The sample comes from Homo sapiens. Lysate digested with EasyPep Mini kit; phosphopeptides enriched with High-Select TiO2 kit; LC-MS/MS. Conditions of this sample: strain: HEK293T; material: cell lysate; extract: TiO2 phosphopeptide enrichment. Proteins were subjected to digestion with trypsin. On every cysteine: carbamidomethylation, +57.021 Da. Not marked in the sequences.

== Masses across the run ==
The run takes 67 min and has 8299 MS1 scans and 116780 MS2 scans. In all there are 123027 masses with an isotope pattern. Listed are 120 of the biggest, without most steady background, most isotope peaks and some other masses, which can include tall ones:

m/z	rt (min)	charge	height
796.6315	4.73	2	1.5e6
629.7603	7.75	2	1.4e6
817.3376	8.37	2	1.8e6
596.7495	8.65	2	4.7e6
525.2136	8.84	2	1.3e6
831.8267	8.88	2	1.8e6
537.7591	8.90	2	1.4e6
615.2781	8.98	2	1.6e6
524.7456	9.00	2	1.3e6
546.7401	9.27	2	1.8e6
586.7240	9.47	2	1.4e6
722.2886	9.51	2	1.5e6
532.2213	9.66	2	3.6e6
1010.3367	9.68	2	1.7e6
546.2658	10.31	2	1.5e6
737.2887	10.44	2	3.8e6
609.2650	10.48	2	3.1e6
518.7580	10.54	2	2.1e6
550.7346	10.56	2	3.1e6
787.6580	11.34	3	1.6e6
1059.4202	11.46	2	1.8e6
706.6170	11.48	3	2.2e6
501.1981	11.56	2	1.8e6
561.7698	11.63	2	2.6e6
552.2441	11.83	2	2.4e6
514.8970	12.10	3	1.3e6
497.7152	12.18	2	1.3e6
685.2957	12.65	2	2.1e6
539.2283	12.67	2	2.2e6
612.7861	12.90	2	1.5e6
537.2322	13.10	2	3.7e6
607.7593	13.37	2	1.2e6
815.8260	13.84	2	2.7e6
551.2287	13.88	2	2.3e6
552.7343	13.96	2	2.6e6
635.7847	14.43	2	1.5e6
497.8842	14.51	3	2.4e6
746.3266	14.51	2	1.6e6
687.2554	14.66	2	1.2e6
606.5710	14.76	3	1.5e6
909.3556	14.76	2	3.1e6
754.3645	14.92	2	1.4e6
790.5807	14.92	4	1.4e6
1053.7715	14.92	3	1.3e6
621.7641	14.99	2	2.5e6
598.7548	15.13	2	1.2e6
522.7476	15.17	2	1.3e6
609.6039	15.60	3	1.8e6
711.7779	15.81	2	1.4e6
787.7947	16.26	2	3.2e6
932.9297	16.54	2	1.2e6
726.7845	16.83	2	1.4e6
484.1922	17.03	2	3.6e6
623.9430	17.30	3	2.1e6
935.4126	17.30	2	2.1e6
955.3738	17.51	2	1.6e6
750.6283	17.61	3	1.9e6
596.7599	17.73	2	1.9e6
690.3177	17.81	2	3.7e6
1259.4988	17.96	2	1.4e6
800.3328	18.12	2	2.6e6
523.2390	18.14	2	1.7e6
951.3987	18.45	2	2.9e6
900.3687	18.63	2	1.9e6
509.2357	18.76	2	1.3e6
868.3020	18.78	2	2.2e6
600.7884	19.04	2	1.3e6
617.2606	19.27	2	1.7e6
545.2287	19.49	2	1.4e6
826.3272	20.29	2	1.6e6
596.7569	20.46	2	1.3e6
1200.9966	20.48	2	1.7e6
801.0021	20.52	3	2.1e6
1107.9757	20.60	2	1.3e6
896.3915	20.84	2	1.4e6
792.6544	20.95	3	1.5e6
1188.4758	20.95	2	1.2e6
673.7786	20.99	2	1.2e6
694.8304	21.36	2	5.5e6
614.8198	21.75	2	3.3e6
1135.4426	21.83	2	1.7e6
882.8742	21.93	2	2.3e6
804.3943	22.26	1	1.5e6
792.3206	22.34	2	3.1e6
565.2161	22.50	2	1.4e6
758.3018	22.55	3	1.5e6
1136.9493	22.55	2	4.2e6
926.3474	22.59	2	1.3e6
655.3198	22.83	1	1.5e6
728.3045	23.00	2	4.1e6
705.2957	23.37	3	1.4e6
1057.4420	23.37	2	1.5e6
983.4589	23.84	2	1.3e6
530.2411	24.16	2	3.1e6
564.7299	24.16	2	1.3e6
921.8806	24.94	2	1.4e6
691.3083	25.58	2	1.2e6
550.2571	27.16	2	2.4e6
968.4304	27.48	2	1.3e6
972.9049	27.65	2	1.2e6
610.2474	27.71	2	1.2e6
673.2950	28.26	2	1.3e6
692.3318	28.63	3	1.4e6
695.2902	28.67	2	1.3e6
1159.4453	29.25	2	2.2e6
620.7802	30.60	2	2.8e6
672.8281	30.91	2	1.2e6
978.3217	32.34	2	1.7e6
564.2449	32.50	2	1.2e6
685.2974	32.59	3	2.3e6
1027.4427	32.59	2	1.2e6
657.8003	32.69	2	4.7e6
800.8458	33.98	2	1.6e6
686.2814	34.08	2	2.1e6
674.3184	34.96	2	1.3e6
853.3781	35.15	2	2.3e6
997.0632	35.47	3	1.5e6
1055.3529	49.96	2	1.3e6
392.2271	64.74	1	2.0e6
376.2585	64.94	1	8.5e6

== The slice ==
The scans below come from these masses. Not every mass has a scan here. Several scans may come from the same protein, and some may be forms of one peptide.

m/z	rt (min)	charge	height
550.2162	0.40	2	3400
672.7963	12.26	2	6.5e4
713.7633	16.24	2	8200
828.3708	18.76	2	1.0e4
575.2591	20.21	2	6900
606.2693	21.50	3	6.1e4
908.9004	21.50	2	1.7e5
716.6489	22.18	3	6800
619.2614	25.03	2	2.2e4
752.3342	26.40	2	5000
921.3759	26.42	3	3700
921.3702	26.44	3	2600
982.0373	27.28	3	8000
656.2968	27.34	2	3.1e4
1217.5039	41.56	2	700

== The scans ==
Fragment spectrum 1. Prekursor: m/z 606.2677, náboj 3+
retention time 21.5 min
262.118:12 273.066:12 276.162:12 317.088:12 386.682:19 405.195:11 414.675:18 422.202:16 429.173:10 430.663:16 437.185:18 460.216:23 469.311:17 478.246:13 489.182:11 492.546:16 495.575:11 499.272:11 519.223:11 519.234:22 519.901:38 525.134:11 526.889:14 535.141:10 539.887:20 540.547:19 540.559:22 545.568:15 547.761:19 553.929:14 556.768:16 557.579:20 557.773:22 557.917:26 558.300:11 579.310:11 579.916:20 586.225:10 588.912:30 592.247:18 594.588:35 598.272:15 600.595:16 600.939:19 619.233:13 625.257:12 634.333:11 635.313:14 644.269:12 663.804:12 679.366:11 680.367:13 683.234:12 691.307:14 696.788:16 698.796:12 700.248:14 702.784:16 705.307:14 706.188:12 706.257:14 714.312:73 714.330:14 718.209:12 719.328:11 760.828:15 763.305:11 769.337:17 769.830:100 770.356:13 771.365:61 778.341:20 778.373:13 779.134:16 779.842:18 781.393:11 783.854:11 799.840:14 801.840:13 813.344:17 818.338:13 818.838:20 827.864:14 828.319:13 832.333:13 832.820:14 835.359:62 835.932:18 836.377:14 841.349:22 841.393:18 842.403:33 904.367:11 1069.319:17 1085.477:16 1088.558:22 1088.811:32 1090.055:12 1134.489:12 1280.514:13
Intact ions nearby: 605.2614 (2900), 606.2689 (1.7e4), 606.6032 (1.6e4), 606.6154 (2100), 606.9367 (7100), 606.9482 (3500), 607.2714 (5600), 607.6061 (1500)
Plausible peptides:
#1 FNQTY(+79.97)QLAHGTAEEK, probability 0.99
Protein: Tubulin--tyrosine ligase-like protein 12 (TTLL12, Q14166)
Fragment assignments:
- b2, 262.12
- y3, 405.20
- y9++, 478.25
- internal-TY(+79.97)QL, 586.23
- b9++, 592.25
- parent-NH3+++, 600.60
- y12-H2O++, 705.31
- y12++, 714.31
- y13-H2O++, 769.34
- y13-NH3++, 769.83
- y7, 771.37
- y13++, 778.34
- y14++, 835.36
- y8, 842.40

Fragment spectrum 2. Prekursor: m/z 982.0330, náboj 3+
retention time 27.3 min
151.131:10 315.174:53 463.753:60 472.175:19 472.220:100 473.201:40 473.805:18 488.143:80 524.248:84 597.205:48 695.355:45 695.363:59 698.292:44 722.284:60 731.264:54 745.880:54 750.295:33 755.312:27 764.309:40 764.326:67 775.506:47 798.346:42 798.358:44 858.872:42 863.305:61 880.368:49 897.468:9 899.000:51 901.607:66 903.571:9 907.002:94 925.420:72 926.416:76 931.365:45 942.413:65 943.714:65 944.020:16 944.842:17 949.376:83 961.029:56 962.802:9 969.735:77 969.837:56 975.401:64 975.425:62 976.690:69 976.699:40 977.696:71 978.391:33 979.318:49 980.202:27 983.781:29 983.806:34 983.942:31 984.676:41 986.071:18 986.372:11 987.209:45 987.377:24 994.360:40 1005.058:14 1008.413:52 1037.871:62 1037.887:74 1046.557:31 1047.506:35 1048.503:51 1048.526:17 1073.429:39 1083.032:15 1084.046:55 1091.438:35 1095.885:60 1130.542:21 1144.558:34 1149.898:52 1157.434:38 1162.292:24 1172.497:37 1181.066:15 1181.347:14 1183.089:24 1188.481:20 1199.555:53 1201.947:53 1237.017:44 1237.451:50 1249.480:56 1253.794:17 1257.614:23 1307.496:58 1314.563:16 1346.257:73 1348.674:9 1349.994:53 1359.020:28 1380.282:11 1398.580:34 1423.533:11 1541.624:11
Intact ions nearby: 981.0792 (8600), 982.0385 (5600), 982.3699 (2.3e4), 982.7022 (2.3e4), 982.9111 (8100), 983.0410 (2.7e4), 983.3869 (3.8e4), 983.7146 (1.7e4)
Plausible peptides:
#1 VEENPDADSDFDAKSS(+79.97)ADDEIEET(+79.97)R, probability 0.45
#2 VEENPDADSDFDAKS(+79.97)SADDEIEET(+79.97)R, probability 0.25
#3 VEENPDADSDFDAKS(+79.97)S(+79.97)ADDEIEETR, probability 0.15
Positional isomers that this scan does not fully resolve.
Protein: Nuclear speckle splicing regulatory protein 1 (NSRP1, Q9H0G5)
Fragment assignments (best match):
- b7, 755.31
- y14++, 863.31
- parent-H3PO4+++, 949.38
- b18++, 987.38
- y16++, 994.36
- y17++, 1037.89
- y9, 1157.43
- y23-NH3++, 1349.99

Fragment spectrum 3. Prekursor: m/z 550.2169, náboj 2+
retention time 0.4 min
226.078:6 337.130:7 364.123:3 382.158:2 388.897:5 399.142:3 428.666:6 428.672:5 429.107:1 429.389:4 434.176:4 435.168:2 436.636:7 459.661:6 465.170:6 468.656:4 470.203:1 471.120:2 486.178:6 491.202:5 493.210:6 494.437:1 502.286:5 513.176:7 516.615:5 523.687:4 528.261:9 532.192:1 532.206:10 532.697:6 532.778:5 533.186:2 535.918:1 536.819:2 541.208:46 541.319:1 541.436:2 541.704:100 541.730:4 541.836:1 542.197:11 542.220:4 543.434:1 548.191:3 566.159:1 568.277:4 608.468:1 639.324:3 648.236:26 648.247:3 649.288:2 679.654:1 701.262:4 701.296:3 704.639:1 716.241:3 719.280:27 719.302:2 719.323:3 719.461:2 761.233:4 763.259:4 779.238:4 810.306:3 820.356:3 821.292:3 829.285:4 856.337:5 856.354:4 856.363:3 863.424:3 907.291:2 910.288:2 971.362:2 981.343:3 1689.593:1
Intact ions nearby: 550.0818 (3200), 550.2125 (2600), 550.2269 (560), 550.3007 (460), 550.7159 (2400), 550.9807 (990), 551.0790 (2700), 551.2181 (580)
Plausible peptides:
#1 QDHATY(+79.97)ER, probability 0.95
Protein: Nucleolar protein 8 (NOL8, Q76FK4)
Fragment assignments:
- b2-H2O, 226.08
- b3-NH3, 364.12
- y6++, 428.67
- b4-H2O, 434.18
- b4-NH3, 435.17
- y7++, 486.18
- parent-H2O++, 541.21
- parent-NH3++, 541.70
- y4, 648.24
- y5-H2O, 701.26
- y5, 719.28
- b6-NH3, 779.24
- y6, 856.34
- b7-H2O, 907.29
- y7, 971.36

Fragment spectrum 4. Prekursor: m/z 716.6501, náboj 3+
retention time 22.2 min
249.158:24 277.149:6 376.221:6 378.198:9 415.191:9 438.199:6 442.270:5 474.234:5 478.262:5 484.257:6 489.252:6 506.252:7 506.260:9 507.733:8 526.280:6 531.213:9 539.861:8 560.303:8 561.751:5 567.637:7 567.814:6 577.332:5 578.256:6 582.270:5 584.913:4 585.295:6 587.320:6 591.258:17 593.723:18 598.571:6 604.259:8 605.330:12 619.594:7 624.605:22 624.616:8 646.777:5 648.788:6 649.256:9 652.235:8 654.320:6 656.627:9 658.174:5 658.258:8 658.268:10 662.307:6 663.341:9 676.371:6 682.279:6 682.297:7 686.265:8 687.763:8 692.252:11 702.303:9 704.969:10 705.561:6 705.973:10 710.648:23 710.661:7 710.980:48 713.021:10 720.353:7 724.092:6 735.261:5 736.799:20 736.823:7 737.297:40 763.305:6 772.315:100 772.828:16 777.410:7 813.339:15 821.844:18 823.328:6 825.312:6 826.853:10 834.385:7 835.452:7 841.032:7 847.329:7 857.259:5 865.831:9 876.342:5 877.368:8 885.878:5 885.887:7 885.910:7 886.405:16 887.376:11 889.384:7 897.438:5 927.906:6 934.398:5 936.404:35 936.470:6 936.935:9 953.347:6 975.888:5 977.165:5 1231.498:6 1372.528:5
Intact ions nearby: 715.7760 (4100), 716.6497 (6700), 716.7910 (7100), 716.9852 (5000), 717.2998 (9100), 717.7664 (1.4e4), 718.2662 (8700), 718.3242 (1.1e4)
Plausible peptides:
#1 YLTQVATGQPHEGSSY(+79.97)SSR, probability 0.85
Protein: Mediator of RNA polymerase II transcription subunit 11 (MED11, Q9P086)
Fragment assignments:
- a2, 249.16
- b3, 378.20
- b4, 506.26
- a5, 577.33
- b5-H2O, 587.32
- y10++, 593.72
- b5, 605.33
- y17+++, 624.61
- y11-NH3++, 649.26
- b12-H2O++, 654.32
- b6, 676.37
- y12++, 686.27
- parent-H2O+++, 710.65
- parent-NH3+++, 710.98
- y13++, 736.80
- y14-H2O++, 763.31
- y14++, 772.32
- b7, 777.41
- y15-NH3++, 813.34
- y15++, 821.84
- y16-NH3++, 877.37
- y16++, 885.88
- y17++, 936.40

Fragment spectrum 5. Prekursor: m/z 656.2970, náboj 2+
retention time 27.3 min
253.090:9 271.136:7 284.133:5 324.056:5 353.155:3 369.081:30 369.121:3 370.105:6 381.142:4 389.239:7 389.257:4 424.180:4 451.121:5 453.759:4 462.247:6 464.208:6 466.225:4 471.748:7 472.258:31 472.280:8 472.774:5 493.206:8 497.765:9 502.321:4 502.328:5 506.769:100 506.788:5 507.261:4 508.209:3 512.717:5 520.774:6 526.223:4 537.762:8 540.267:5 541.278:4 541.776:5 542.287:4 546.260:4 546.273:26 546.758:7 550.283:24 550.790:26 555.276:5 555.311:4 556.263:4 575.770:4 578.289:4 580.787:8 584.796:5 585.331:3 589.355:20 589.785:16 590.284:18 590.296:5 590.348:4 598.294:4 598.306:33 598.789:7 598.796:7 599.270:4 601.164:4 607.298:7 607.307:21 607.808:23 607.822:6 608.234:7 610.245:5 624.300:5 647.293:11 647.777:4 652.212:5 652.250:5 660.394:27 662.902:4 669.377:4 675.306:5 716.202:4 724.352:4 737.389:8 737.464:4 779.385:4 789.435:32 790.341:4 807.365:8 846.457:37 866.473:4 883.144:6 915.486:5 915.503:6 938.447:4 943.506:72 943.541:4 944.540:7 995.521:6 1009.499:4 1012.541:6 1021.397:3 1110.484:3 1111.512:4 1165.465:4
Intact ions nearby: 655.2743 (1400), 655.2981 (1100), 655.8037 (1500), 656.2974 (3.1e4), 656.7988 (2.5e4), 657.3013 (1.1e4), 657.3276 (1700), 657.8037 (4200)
Plausible peptides:
#1 NSS(+79.97)PGEASLLEK, probability 0.95
Protein: Nucleolar protein 8 (NOL8, Q76FK4)
Fragment assignments:
- b3, 369.08
- y3, 389.24
- internal-S(+79.97)PGE, 451.12
- y9++, 472.26
- y4, 502.32
- y10-H3PO4++, 506.77
- y11-H3PO4++, 550.28
- y11-H3PO4++ 13C, 550.79
- internal-PGEASL, 555.28
- y5, 589.36
- y11++, 599.27
- parent-H3PO4++, 607.31
- parent-H3PO4++ 13C, 607.81
- parent-H2O++, 647.29
- parent-NH3++, 647.78
- y6, 660.39
- y7, 789.44
- y8, 846.46
- y9, 943.51

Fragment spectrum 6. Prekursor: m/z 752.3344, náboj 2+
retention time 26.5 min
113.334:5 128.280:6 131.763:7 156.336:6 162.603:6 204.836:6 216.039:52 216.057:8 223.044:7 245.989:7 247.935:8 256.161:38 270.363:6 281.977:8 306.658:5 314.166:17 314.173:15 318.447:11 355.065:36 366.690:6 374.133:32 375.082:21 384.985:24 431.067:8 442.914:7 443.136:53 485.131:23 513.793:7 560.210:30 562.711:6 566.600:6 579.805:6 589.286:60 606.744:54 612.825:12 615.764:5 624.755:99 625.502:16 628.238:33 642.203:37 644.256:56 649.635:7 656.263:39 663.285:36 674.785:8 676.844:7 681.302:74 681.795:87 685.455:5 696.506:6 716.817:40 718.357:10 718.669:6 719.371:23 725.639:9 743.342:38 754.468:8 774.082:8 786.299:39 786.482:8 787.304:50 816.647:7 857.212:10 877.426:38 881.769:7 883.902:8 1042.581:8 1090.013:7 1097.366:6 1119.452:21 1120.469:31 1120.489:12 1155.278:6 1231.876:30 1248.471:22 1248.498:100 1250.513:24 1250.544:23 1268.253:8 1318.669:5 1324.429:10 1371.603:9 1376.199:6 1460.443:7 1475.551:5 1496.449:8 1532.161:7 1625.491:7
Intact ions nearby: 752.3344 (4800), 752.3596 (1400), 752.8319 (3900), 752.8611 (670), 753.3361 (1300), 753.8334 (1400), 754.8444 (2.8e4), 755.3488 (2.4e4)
Plausible peptides:
#1 AAIEY(+79.97)GTEEDVVK, probability 0.99
Protein: Neurobeachin (NBEA, Q8NFP9)
Fragment assignments:
- imm(Y(ph)), 216.04
- b3, 256.16
- internal-AIE, 314.17
- y10++, 624.76
- b5, 628.24
- y11++, 681.30
- y12++, 716.82
- y6, 718.36
- parent-H2O++, 743.34
- b7, 786.30
- y9, 1119.45
- y10, 1248.50

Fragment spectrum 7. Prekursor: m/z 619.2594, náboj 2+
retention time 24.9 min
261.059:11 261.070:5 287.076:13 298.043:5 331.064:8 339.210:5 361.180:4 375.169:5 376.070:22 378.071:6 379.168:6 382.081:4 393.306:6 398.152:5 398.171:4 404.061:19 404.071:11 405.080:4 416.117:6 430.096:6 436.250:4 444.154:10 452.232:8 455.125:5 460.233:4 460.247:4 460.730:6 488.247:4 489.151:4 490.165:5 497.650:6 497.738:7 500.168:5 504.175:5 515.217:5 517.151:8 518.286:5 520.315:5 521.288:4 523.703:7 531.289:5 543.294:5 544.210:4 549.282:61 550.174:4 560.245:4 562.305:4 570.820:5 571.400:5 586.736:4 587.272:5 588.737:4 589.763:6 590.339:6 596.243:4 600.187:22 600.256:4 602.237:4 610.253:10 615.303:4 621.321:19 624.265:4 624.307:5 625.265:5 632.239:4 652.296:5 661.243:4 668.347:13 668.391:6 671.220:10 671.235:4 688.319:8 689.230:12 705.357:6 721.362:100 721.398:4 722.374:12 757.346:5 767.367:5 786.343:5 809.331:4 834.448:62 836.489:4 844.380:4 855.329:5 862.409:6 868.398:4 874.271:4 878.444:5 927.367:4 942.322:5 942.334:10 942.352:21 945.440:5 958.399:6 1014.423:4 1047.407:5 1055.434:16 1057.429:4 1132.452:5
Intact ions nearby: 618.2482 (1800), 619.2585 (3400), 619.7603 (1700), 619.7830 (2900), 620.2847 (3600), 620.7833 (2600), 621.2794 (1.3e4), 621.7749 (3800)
Plausible peptides:
#1 Y(+79.97)CLTAPNYR, probability 0.99
Protein: Transcription initiation factor TFIID subunit 9 (TAF9, Q16594) (or a close relative)
Fragment assignments:
- y6++, 361.18
- internal-CLT, 375.17
- a2, 376.07
- b2, 404.07
- y3, 452.23
- a3, 489.15
- y8++, 497.74
- b3, 517.15
- y4, 549.28
- b4-H2O, 600.19
- parent-H2O++, 610.25
- a5, 661.24
- b5-H2O, 671.22
- b5, 689.23
- y6, 721.36
- y7, 834.45

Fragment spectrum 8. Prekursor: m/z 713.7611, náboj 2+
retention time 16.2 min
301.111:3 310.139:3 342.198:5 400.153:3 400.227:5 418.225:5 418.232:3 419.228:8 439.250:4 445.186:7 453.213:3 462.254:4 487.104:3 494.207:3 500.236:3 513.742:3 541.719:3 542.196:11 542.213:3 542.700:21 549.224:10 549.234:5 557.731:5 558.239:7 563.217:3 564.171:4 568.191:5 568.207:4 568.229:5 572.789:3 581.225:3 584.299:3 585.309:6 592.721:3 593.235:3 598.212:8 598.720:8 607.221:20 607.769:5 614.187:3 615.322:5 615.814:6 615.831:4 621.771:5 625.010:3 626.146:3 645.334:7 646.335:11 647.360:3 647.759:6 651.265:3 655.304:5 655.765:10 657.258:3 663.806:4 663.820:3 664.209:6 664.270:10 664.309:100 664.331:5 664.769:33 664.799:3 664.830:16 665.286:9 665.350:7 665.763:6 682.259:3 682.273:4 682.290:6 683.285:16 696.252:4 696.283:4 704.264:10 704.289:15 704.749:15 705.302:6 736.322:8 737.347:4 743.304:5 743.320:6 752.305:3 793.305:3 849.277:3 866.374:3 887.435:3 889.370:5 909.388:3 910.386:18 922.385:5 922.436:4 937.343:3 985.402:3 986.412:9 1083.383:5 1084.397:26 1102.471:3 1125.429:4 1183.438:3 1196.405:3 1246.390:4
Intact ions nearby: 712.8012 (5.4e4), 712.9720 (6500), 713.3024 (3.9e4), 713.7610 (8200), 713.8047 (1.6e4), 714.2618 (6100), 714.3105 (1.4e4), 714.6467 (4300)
Plausible peptides:
#1 YT(+79.97)CGEAPDYDR, probability 0.80
#2 Y(+79.97)TCGEAPDYDR, probability 0.05
Positional isomers that this scan does not fully resolve.
Protein: Glutathione S-transferase Mu 3 (GSTM3, P21266)
Fragment assignments (best match):
- y3, 453.21
- b3-H2O, 487.10
- y9++, 541.72
- y4, 568.23
- parent-H3PO4++, 664.77
- y5, 665.29
- parent-H2O++, 704.75
- y6, 736.32
- y8, 922.39
- y10-NH3, 1246.39

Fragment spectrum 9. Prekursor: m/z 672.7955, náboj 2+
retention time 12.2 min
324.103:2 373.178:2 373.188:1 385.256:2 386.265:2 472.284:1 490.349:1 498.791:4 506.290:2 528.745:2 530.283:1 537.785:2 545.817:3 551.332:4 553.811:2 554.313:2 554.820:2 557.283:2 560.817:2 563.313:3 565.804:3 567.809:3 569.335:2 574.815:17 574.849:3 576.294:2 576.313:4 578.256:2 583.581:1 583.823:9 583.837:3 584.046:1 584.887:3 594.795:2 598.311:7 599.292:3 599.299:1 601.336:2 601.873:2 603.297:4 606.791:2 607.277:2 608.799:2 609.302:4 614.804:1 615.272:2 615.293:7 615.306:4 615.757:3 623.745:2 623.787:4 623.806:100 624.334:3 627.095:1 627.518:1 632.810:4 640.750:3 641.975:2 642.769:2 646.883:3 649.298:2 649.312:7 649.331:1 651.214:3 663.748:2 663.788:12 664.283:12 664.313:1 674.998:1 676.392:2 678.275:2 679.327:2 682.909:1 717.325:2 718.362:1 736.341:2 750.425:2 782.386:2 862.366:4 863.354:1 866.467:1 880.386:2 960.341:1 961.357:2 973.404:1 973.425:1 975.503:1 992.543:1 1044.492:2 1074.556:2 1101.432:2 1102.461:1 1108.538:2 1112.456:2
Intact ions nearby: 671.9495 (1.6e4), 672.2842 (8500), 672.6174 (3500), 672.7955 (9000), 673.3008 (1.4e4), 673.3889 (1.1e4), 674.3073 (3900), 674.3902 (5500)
Plausible peptides:
#1 S(+79.97)RERS(+79.97)PSPLR, probability 0.50
#2 SRERS(+79.97)PS(+79.97)PLR, probability 0.30
#3 S(+79.97)RERSPS(+79.97)PLR, probability 0.15
Positional isomers that this scan does not fully resolve.
Protein: Calcium-regulated heat-stable protein 1 (CARHSP1, Q9Y2V2)
Fragment assignments (best match):
- b2, 324.10
- y3, 385.26
- y4, 472.28
- y5-H2O, 551.33
- y5, 569.34
- parent-H3PO4++, 623.81
- parent-H2O++, 663.79
- parent-NH3++, 664.28
- b5-H3PO4, 678.28
- y6, 736.34
- b7-H3PO4, 862.37
- b7, 960.34

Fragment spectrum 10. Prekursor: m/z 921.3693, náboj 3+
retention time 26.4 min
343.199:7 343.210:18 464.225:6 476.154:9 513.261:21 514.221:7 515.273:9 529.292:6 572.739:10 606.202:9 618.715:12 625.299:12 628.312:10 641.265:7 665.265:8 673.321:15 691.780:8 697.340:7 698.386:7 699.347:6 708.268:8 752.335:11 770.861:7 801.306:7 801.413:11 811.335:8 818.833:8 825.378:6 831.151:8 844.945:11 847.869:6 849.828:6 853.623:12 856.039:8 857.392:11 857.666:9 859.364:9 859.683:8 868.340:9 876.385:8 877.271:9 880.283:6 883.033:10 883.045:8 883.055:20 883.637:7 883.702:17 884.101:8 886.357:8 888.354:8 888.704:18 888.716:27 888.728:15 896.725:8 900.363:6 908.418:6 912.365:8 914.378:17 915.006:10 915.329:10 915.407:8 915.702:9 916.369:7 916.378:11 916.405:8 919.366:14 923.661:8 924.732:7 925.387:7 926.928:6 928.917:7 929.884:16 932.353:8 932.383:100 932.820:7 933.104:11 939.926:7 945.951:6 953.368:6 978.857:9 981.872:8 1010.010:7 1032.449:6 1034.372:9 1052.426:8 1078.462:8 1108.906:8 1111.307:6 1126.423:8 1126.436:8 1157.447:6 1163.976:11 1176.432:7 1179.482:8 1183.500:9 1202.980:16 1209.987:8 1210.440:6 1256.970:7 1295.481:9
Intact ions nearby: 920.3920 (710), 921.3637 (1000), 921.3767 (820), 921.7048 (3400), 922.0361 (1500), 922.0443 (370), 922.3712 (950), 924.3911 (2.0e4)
Plausible peptides:
#1 RQPMPSPSEGS(+79.97)LSS(+79.97)GGMDQGSDAPAR, probability 0.20
#2 RQPMPSPSEGS(+79.97)LS(+79.97)SGGMDQGSDAPAR, probability 0.20
#3 RQPMPSPS(+79.97)EGSLSS(+79.97)GGMDQGSDAPAR, probability 0.15
#4 RQPMPSPS(+79.97)EGSLS(+79.97)SGGMDQGSDAPAR, probability 0.15
Positional isomers that this scan does not fully resolve.
Protein: Serine/threonine-protein kinase MRCK alpha (CDC42BPA, Q5VT25), if the peptide is right
Fragment assignments (best match):
- y3, 343.21
- b4, 513.26
- y12-NH3++, 572.74
- b12-H3PO4++, 625.30
- y7, 673.32
- b6, 697.34
- y14++, 708.27
- b14++, 801.31
- b16-NH3++, 849.83
- parent-H3PO4+++, 888.72
- b17-NH3++, 915.33
- parent-NH3+++, 915.70
- y9, 916.41
- y18-H2O++, 932.35
- b18-H3PO4++, 932.38
- y18-NH3++, 932.82
- b21-NH3++, 1108.91
- b24-H3PO4++, 1209.99
- b23++, 1210.44

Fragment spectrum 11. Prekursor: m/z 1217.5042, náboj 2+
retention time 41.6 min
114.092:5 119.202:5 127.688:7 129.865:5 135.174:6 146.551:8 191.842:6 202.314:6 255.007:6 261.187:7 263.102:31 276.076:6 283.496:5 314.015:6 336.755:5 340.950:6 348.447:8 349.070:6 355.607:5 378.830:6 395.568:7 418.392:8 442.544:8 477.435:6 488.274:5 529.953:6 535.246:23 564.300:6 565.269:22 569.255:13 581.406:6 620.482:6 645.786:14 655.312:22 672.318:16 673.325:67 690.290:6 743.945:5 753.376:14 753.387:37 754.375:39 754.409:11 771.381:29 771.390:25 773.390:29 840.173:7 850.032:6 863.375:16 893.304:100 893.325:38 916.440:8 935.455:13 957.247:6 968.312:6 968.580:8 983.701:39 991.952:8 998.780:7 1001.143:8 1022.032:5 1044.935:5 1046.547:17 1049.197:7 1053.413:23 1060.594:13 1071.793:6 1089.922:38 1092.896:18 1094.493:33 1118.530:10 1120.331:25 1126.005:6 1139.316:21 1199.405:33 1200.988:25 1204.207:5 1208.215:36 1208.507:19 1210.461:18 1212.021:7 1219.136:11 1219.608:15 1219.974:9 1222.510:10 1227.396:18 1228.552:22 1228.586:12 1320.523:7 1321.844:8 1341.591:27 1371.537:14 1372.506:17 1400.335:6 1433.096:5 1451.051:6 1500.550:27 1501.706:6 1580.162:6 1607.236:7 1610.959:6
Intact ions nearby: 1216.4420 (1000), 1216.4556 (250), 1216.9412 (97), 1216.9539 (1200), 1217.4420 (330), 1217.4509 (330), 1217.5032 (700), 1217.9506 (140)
Plausible peptides:
#1 ALAEDATVYEYDSIY(+79.97)DEMQK, probability 0.90
Protein: Nuclear speckle splicing regulatory protein 1 (NSRP1, Q9H0G5)
Fragment assignments:
- y4, 535.25
- b7, 672.32
- b8-H2O, 753.38
- b8, 771.39
- y6, 893.30
- b9-H2O, 916.44
- y17++, 1089.92
- parent-H2O++, 1208.51
- b12, 1341.59
- y10, 1371.54
- y11, 1500.55

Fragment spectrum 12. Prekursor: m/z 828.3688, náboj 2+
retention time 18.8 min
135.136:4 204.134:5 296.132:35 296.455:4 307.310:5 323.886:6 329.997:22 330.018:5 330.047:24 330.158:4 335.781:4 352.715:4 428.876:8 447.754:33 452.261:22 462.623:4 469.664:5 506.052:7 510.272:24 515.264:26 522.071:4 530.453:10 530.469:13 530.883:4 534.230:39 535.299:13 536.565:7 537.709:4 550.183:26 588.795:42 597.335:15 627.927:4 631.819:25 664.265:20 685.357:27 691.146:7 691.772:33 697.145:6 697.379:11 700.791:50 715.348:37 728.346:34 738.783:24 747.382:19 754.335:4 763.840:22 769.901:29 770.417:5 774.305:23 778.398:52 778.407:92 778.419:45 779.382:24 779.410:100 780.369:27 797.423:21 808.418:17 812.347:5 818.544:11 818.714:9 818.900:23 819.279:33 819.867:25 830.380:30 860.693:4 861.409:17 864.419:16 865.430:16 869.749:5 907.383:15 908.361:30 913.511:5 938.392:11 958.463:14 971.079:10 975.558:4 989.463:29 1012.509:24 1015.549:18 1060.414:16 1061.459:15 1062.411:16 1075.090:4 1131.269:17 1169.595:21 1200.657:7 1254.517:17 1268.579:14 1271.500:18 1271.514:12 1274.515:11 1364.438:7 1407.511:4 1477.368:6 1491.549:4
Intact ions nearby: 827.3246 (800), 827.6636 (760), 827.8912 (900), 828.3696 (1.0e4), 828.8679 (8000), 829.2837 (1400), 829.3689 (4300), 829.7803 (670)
Plausible peptides:
#1 KQQPNPGNELCY(+79.97)K, probability 0.90
Protein: Tubulin--tyrosine ligase-like protein 12 (TTLL12, Q14166)
Fragment assignments:
- y3, 550.18
- y11-NH3++, 691.77
- y5-H2O, 774.31
- parent-H3PO4++, 779.38
- parent-NH3++, 819.87
- b8, 864.42
- b8 13C, 865.43
- y8, 1060.41
- y10, 1271.51

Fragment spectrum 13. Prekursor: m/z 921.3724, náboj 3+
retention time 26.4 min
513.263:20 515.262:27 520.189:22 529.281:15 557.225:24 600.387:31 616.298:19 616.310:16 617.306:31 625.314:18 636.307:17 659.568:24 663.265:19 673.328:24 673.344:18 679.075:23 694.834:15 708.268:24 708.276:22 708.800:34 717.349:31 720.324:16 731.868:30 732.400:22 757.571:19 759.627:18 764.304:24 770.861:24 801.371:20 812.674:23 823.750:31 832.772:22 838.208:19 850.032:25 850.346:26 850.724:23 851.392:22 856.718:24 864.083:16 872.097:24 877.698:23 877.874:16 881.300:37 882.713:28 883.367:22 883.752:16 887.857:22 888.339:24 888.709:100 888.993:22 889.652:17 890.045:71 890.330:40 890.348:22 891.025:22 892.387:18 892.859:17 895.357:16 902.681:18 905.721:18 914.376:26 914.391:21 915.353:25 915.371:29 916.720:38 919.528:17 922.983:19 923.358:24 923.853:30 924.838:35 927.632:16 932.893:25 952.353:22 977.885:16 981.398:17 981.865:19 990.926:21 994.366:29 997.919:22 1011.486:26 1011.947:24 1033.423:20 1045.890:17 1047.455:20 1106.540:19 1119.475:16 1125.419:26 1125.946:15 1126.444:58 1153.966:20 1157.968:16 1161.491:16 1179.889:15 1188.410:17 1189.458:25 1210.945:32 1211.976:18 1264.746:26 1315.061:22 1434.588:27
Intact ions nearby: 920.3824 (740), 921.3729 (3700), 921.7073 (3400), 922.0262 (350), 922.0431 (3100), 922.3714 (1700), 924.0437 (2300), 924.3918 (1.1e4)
Plausible peptides:
#1 RQPMPS(+79.97)PSEGSLS(+79.97)SGGMDQGSDAPAR, probability 0.15
#2 RQPMPS(+79.97)PSEGSLSS(+79.97)GGMDQGSDAPAR, probability 0.15
#3 RQPMPS(+79.97)PSEGS(+79.97)LSSGGMDQGSDAPAR, probability 0.15
#4 RQPMPS(+79.97)PS(+79.97)EGSLSSGGMDQGSDAPAR, probability 0.10
Positional isomers that this scan does not fully resolve.
Protein: Serine/threonine-protein kinase MRCK alpha (CDC42BPA, Q5VT25), if the peptide is right
Fragment assignments (best match):
- b4, 513.26
- y5, 529.28
- y6, 616.31
- b12-H3PO4++, 625.31
- y7, 673.33
- y14++, 708.27
- b13-H3PO4++, 708.80
- y8, 801.37
- parent-H3PO4+++, 888.71
- y18-NH3++, 892.86
- b17-NH3++, 915.35
- parent-H2O+++, 915.37
- b17++, 923.85
- y10, 1047.46
- y22++, 1125.42
- b22-H3PO4++, 1125.95
- y12, 1161.49

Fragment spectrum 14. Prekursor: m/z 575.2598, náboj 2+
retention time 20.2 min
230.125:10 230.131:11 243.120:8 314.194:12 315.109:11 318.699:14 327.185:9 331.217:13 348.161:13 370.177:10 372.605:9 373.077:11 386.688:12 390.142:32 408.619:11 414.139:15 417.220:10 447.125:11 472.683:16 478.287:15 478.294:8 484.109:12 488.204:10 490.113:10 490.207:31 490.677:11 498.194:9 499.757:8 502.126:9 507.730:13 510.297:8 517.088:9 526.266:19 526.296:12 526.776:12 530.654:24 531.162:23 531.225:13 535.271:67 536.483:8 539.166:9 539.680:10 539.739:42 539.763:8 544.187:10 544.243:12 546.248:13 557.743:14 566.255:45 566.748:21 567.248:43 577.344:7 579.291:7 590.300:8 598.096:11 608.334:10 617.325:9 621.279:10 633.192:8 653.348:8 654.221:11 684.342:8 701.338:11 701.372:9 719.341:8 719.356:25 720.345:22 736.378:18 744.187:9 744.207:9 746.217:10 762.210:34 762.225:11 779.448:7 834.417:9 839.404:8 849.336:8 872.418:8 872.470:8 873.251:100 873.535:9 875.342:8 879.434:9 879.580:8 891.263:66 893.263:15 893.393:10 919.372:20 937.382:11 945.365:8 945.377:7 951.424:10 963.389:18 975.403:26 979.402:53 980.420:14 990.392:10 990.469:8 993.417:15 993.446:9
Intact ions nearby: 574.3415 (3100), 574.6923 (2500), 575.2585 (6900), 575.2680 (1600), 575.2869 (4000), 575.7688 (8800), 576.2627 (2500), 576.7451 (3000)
Plausible peptides:
#1 AVY(+79.97)EEFRR, probability 0.99
Protein: E3 ISG15--protein ligase HERC5 (HERC5, Q9UII4)
Fragment assignments:
- y2-NH3, 314.19
- y2, 331.22
- b3, 414.14
- y3, 478.29
- b7++, 488.20
- y6++, 490.21
- parent-H3PO4++, 526.27
- y7-NH3++, 531.23
- y7++, 539.74
- parent-H2O++, 566.26
- parent-NH3++, 566.75
- y4-NH3, 590.30
- b5-H2O, 654.22
- y5-NH3, 719.34
- y5, 736.38
- b7, 975.40
- y6, 979.40

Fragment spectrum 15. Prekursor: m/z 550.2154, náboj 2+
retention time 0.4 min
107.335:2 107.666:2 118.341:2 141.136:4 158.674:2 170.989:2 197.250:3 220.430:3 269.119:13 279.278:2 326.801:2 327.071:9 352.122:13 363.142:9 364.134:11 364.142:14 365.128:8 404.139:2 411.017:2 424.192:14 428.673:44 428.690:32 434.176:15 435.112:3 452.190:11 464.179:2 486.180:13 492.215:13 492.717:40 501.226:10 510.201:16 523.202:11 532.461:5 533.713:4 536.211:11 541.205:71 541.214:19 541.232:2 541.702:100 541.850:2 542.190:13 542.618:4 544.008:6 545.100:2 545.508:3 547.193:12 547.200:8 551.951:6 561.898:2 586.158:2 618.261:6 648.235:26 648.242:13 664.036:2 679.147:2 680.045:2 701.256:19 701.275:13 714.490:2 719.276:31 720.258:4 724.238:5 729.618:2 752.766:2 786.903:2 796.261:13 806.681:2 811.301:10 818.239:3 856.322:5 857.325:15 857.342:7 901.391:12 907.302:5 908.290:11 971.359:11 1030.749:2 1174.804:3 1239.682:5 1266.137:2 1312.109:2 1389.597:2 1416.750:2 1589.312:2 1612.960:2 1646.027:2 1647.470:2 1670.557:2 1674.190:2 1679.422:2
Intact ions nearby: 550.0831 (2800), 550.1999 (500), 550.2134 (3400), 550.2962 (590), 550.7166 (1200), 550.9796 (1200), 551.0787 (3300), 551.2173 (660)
Same precursor as scan 3 and at about the same time. Shared peaks include that scan's y4, y5, y6, y6++, y7 and y7++.
Plausible peptides:
#1 QDHATY(+79.97)ER, probability 0.99
Protein: Nucleolar protein 8 (NOL8, Q76FK4)
Fragment assignments:
- b3-H2O, 363.14
- a4, 424.19
- y6++, 428.67
- b4-H2O, 434.18
- b4, 452.19
- y7++, 486.18
- parent-H3PO4++, 501.23
- b5-NH3, 536.21
- parent-H2O++, 541.21
- parent-NH3++, 541.70
- y3, 547.19
- y4, 648.24
- y5-H2O, 701.26
- y5, 719.28
- b6, 796.26
- y6, 856.32
- b7-H2O, 907.30
- b7-NH3, 908.29
- y7, 971.36

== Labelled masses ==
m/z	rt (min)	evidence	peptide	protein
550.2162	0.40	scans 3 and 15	QDHATY(+79.97)ER	NOL8
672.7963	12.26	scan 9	S(+79.97)RERS(+79.97)PSPLR (site uncertain)	CARHSP1
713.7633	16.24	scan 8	YT(+79.97)CGEAPDYDR (site uncertain)	GSTM3
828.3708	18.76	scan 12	KQQPNPGNELCY(+79.97)K	TTLL12
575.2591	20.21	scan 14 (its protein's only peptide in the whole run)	AVY(+79.97)EEFRR	HERC5 (rests on one peptide)
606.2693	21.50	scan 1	FNQTY(+79.97)QLAHGTAEEK	TTLL12
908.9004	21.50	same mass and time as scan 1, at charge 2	FNQTY(+79.97)QLAHGTAEEK	TTLL12
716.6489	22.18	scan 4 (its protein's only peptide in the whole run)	YLTQVATGQPHEGSSY(+79.97)SSR	MED11 (rests on one peptide)
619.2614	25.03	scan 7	Y(+79.97)CLTAPNYR	TAF9 (or a close relative)
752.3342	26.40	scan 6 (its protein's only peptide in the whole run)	AAIEY(+79.97)GTEEDVVK	NBEA (rests on one peptide)
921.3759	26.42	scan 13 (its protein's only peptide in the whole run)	RQPMPS(+79.97)PSEGSLS(+79.97)SGGMDQGSDAPAR (only a guess)	CDC42BPA, if the peptide is right (rests on one peptide)
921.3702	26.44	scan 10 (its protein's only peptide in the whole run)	RQPMPSPSEGS(+79.97)LSS(+79.97)GGMDQGSDAPAR (only a guess)	CDC42BPA, if the peptide is right (rests on one peptide)
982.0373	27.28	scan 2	VEENPDADSDFDAKSS(+79.97)ADDEIEET(+79.97)R (site uncertain)	NSRP1
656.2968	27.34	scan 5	NSS(+79.97)PGEASLLEK	NOL8
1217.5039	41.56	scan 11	ALAEDATVYEYDSIY(+79.97)DEMQK	NSRP1

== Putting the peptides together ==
- Scans 1 and 12: 2 peptides of Tubulin--tyrosine ligase-like protein 12 (TTLL12, Q14166). These scans cover residues 88-100 and 173-187 of its 644 residues.
- Scans 2 and 11: 2 peptides of Nuclear speckle splicing regulatory protein 1 (NSRP1, Q9H0G5). These scans cover residues 65-84 and 240-264 of its 558 residues.
- Scans 3, 5 and 15: 2 peptides of Nucleolar protein 8 (NOL8, Q76FK4). These scans cover residues 952-959 and 1097-1108 of its 1167 residues.